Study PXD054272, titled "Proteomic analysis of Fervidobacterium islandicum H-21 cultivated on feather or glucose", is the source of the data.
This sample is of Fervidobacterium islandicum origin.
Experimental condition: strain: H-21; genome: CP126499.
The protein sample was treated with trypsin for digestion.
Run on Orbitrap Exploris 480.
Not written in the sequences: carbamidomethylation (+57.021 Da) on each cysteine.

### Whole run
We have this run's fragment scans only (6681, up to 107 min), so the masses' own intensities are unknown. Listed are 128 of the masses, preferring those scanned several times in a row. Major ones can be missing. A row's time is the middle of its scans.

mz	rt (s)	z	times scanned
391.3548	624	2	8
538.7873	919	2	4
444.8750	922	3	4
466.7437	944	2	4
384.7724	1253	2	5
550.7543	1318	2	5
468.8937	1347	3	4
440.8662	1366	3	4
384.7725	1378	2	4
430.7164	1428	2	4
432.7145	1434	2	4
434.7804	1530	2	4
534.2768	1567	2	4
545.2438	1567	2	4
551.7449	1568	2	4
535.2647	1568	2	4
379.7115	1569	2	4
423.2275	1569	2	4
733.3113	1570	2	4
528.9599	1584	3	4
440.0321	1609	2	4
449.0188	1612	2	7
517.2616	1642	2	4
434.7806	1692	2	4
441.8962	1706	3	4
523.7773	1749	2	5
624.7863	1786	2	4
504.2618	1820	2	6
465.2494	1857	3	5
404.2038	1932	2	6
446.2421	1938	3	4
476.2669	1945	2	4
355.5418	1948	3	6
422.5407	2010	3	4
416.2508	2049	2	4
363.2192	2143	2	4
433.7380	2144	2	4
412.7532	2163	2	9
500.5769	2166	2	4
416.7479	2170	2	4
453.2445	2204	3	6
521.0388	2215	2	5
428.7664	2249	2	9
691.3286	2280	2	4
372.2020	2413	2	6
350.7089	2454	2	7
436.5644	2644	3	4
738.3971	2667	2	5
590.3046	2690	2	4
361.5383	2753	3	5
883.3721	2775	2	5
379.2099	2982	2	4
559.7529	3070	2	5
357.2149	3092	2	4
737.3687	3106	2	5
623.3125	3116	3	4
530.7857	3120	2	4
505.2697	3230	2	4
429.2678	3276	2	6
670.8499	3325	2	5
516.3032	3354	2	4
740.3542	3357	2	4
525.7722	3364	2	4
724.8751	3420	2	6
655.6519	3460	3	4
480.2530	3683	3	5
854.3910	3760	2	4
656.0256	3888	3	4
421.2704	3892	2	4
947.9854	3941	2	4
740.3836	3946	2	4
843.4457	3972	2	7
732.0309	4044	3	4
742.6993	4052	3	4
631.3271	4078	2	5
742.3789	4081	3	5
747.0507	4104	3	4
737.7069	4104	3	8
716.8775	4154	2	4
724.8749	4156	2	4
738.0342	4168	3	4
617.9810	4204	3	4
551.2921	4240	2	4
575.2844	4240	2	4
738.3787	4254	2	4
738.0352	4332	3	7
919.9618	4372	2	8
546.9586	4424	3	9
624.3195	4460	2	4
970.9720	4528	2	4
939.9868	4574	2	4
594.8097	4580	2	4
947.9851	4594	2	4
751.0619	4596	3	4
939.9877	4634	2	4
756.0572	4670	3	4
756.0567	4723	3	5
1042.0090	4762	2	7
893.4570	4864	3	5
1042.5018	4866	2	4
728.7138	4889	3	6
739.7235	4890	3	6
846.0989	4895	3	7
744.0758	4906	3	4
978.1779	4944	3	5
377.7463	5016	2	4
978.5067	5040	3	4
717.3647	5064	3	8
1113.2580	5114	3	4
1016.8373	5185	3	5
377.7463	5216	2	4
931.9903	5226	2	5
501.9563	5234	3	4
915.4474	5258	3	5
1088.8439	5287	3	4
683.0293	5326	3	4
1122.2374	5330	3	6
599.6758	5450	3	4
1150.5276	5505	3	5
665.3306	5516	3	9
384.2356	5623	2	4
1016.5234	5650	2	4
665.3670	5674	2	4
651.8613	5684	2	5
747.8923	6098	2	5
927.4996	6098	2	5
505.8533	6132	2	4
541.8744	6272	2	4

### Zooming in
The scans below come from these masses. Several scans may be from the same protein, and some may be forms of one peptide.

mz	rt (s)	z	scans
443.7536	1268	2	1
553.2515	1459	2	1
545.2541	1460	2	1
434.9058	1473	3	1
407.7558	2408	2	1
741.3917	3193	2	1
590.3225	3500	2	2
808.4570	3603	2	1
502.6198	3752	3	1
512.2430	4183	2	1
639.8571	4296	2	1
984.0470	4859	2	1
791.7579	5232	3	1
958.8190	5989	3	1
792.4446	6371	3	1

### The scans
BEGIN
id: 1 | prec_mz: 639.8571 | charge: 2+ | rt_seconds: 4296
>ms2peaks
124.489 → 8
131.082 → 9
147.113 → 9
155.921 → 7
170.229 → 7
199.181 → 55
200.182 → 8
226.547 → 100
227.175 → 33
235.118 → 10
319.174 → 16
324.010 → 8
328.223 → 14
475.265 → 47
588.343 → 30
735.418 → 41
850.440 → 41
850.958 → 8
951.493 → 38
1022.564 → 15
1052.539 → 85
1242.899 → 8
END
Hits:
* LLTTDFIGVSGR (prob. 99%)
Protein: ABC transporter substrate-binding protein (NA23_10120, A0AAI8GDN4)
Interpreted peaks: 1052.539 y10 | 199.181 a2 | 475.265 y5 | 735.418 y7 | 850.440 y8 | 951.493 y9 | 227.175 b2 | 588.343 y6 | 319.174 y3 | 328.223 b3 | 200.182 a2 isotope

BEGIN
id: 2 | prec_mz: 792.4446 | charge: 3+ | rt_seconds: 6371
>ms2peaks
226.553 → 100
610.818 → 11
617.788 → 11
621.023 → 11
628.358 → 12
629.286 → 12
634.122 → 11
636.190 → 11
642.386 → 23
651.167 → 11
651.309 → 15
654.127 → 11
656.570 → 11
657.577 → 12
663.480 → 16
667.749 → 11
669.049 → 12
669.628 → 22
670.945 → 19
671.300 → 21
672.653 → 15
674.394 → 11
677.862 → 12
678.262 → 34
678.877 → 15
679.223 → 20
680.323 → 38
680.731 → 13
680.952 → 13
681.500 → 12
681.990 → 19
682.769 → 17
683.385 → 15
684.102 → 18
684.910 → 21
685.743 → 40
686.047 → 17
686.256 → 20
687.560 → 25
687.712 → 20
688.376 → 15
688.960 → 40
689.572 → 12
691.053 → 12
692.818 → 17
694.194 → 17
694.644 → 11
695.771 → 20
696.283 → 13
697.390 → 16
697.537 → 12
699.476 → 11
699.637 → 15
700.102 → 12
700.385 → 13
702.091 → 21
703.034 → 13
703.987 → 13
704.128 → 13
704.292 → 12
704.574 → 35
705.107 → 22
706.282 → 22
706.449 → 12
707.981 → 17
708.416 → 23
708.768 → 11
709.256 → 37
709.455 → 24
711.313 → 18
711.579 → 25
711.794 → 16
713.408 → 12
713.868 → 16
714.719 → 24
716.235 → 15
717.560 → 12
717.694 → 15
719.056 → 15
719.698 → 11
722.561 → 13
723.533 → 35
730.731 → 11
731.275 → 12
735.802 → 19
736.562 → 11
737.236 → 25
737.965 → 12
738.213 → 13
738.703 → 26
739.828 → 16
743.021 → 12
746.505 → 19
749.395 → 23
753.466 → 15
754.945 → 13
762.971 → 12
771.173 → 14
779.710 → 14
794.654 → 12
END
Hits:
* VSAIIGTYSSALGIPGAEIANKNK selected as M+1 (prob. 55%)
Protein: ABC transporter substrate-binding protein (NA23_10120, A0AAI8GDN4), if the peptide is right
Interpreted peaks: 642.386 b7

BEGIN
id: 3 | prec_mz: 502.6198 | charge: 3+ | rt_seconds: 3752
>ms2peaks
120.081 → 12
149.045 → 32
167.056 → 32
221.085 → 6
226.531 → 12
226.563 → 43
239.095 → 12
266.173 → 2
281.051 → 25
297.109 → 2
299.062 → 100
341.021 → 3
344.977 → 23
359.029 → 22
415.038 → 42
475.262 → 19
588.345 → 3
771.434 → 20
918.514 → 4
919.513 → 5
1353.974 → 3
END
Hits:
* RALLTTDFIGVSGR (prob. 60%)
Protein: ABC transporter substrate-binding protein (NA23_10120, A0AAI8GDN4), if the peptide is right
Interpreted peaks: 771.434 b7 | 475.262 y5 | 120.081 imm. F | 918.514 b8 | 588.345 y6

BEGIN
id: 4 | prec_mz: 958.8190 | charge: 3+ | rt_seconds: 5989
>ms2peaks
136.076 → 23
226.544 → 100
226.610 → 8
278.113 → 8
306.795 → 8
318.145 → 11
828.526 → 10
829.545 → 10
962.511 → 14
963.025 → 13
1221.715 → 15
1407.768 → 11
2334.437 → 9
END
Hits:
* YNEDPGYLPALAYDAYMVLIDAIKR (prob. 60%)
Protein: ABC transporter substrate-binding protein (NA23_10120, A0AAI8GDN4), if the peptide is right
Interpreted peaks: 136.076 imm. Y | 1221.715 y10 | 318.145 internal PGY | 1407.768 y12 | 828.526 y7 | 278.113 b2

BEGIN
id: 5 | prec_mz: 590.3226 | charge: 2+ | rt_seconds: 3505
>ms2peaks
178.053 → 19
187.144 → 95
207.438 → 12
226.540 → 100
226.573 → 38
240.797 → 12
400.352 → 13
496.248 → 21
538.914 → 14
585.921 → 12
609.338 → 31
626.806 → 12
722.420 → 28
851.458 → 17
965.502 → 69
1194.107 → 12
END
Hits:
* TINELLYSAR (prob. 99%)
Protein: ABC transporter substrate-binding protein (NA23_03315, A0AAI8GCY0)
Interpreted peaks: 187.144 a2 | 965.502 y8 | 609.338 y5 | 722.420 y6 | 496.248 y4 | 851.458 y7

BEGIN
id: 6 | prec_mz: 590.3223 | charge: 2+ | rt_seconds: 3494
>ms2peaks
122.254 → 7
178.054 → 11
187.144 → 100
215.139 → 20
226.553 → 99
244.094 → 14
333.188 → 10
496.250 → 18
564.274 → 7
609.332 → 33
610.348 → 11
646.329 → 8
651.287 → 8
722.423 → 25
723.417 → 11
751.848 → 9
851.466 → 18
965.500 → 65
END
Same precursor as scan 5 and at about the same time. Shared peaks include scan 5's y4, y5, y6, y7 and y8.
Hits:
* TINELLYSAR (prob. 99%)
Protein: ABC transporter substrate-binding protein (NA23_03315, A0AAI8GCY0)
Interpreted peaks: 187.144 a2 | 965.500 y8 | 609.332 y5 | 722.423 y6 | 215.139 b2 | 851.466 y7 | 496.250 y4 | 244.094 internal NE | 333.188 y3

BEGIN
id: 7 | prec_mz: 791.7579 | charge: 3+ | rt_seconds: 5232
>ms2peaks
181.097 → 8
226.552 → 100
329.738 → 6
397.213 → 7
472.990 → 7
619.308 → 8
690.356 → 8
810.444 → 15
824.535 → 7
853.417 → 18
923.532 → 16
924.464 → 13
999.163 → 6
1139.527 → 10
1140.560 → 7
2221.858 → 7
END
Hits:
* LLAGAQAGQLPTISQAYANWTAK (prob. 90%)
Protein: ABC transporter substrate-binding protein (NA23_03315, A0AAI8GCY0)
Interpreted peaks: 853.417 y7 | 923.532 b10 | 810.444 b9 | 924.464 y8 | 1139.527 y10 | 619.308 y5 | 690.356 y6

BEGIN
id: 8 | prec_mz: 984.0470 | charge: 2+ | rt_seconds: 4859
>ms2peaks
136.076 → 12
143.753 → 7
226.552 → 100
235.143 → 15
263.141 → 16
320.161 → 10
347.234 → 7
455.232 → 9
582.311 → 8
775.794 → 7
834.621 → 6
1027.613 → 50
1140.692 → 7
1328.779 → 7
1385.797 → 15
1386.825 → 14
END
Hits:
* VYYGVGSTLPTGVQVVSLK (prob. 90%)
Protein: Uncharacterized protein (NA23_08025, A0AAI8GDN1)
Interpreted peaks: 1027.613 y10 | 263.141 b2 | 235.143 a2 | 1385.797 y14 | 136.076 imm. Y | 320.161 internal YGV | 1140.692 y11 | 1328.779 y13 | 347.234 y3

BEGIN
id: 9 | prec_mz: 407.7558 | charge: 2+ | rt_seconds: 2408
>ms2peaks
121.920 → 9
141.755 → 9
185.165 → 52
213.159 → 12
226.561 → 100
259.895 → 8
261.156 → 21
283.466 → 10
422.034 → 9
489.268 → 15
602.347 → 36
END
Hits:
* LVILDNK (prob. 75%)
Protein: ABC transporter substrate-binding protein (NA23_10120, A0AAI8GDN4), if the peptide is right
Interpreted peaks: 185.165 a2 | 602.347 y5 | 261.156 y2 | 489.268 y4 | 213.159 b2

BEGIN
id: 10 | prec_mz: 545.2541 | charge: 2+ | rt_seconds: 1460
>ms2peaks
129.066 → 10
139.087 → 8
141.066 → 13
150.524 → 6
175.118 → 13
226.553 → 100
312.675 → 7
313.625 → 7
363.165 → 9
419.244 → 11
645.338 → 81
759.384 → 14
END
Hits:
* AGSDNPEMIR (prob. 99%)
Protein: ABC transporter substrate-binding protein (NA23_10120, A0AAI8GDN4)
Interpreted peaks: 645.338 y5 | 759.384 y6 | 175.118 y1 | 419.244 y3 | 129.066 b2

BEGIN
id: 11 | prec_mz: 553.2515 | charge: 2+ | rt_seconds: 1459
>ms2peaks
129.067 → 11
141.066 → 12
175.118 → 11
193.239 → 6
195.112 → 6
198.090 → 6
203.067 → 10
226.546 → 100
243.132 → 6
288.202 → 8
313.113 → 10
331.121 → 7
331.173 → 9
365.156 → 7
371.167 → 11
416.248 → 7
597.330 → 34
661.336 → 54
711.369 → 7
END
Compared with scan 10, the neutral mass is about 15.99 Da heavier. Shared peaks include that scan's b2 and y1. Shifted by that mass: scan 10's y5 to 661.336.
Hits:
* AGSDNPEM(ox)IR (prob. 98%)
Protein: ABC transporter substrate-binding protein (NA23_10120, A0AAI8GDN4)
Interpreted peaks: 661.336 y5 | 175.118 y1 | 129.067 b2 | 313.113 b4-H2O | 331.173 y5++ | 288.202 y2 | 331.121 b4 | 198.090 b3-H2O

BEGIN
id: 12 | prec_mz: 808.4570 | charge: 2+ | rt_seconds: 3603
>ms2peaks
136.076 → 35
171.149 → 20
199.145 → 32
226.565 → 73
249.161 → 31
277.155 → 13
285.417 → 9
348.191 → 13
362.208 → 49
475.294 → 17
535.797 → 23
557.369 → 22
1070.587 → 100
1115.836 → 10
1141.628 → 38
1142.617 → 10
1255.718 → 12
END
Hits:
* VVYIAPSNTNPLVTK (prob. 90%)
Protein: ABC transporter substrate-binding protein (NA23_10120, A0AAI8GDN4)
Interpreted peaks: 1070.587 y10 | 362.208 b3 | 1141.628 y11 | 136.076 imm. Y | 199.145 b2 | 249.161 internal YI-CO | 535.797 y10++ | 557.369 y5 | 171.149 a2 | 475.294 b4 | 277.155 internal YI | 348.191 internal YIA

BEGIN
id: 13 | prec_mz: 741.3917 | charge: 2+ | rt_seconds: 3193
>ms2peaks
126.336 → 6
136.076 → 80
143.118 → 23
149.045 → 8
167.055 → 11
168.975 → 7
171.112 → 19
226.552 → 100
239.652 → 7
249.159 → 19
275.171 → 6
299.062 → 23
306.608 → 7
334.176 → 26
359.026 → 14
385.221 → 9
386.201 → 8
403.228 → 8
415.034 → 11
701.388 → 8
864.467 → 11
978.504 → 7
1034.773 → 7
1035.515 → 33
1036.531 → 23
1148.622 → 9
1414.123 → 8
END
Hits:
* AVYIGNYNALQQK (prob. 99%)
Protein: ABC transporter substrate-binding protein (NA23_03315, A0AAI8GCY0)
Interpreted peaks: 136.076 imm. Y | 1035.515 y9 | 334.176 b3 | 143.118 a2 | 171.112 b2 | 864.467 y7 | 1148.622 y10 | 385.221 y3-H2O | 403.228 y3 | 701.388 y6 | 386.201 y3-NH3 | 978.504 y8 | 275.171 y2

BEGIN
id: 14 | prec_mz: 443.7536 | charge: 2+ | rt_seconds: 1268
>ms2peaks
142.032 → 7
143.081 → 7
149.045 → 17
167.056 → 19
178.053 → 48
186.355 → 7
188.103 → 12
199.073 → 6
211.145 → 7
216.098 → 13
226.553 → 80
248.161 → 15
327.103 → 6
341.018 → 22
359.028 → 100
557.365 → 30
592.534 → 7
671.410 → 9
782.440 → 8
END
Hits:
* NTNPLVTK (prob. 75%)
Protein: ABC transporter substrate-binding protein (NA23_10120, A0AAI8GDN4), if the peptide is right
Interpreted peaks: 557.365 y5 | 248.161 y2 | 216.098 b2 | 188.103 a2 | 671.410 y6 | 199.073 b2-NH3

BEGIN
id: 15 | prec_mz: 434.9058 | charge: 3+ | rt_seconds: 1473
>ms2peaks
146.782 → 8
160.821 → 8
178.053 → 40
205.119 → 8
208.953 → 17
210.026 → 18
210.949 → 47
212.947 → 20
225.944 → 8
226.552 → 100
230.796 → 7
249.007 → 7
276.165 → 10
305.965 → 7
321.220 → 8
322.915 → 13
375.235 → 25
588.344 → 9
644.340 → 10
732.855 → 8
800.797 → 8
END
Hits:
* SDKIEAANVVTR (prob. 90%)
Protein: ABC transporter substrate-binding protein (NA23_10120, A0AAI8GDN4)
Interpreted peaks: 375.235 y3 | 276.165 y2 | 588.344 y5

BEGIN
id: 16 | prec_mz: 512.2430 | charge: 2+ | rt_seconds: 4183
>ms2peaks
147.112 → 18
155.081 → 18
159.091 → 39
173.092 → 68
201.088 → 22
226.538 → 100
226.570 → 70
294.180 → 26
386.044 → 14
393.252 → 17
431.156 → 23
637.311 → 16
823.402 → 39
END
Hits:
* AEWEDVFK (prob. 99%)
Protein: ABC transporter substrate-binding protein (NA23_03315, A0AAI8GCY0)
Interpreted peaks: 173.092 a2 | 823.402 y6 | 159.091 imm. W | 294.180 y2 | 431.156 internal WED | 201.088 b2 | 147.112 y1 | 393.252 y3 | 637.311 y5

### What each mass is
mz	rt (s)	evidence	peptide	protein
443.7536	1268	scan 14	NTNPLVTK (uncertain)	ABC transporter substrate-binding protein (A0AAI8GDN4), if the peptide is right
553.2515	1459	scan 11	AGSDNPEM(ox)IR	ABC transporter substrate-binding protein (A0AAI8GDN4)
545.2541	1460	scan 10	AGSDNPEMIR	ABC transporter substrate-binding protein (A0AAI8GDN4)
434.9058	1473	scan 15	SDKIEAANVVTR	ABC transporter substrate-binding protein (A0AAI8GDN4)
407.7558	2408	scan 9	LVILDNK (uncertain)	ABC transporter substrate-binding protein (A0AAI8GDN4), if the peptide is right
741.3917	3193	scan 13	AVYIGNYNALQQK	ABC transporter substrate-binding protein (A0AAI8GCY0)
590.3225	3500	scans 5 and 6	TINELLYSAR	ABC transporter substrate-binding protein (A0AAI8GCY0)
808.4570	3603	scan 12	VVYIAPSNTNPLVTK	ABC transporter substrate-binding protein (A0AAI8GDN4)
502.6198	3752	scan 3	RALLTTDFIGVSGR (uncertain)	ABC transporter substrate-binding protein (A0AAI8GDN4), if the peptide is right
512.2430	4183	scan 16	AEWEDVFK	ABC transporter substrate-binding protein (A0AAI8GCY0)
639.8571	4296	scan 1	LLTTDFIGVSGR	ABC transporter substrate-binding protein (A0AAI8GDN4)
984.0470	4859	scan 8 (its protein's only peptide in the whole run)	VYYGVGSTLPTGVQVVSLK	Uncharacterized protein (A0AAI8GDN1) (rests on one peptide)
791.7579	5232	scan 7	LLAGAQAGQLPTISQAYANWTAK	ABC transporter substrate-binding protein (A0AAI8GCY0)
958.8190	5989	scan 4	YNEDPGYLPALAYDAYMVLIDAIKR (uncertain)	ABC transporter substrate-binding protein (A0AAI8GDN4), if the peptide is right
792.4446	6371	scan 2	VSAIIGTYSSALGIPGAEIANKNK selected as M+1 (uncertain)	ABC transporter substrate-binding protein (A0AAI8GDN4), if the peptide is right

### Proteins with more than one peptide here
- Scans 1, 10, 11, 12 and 15: 4 peptides of ABC transporter substrate-binding protein (NA23_10120, A0AAI8GDN4). These scans cover residues 70-81, 112-126, 318-327 and 330-341 of its 373 residues. Scans 2, 3, 4, 9 and 14 may belong here too.
- Scans 5, 6, 7, 13 and 16: 4 peptides of ABC transporter substrate-binding protein (NA23_03315, A0AAI8GCY0). These scans cover residues 54-89, 113-120 and 161-170 of its 419 residues.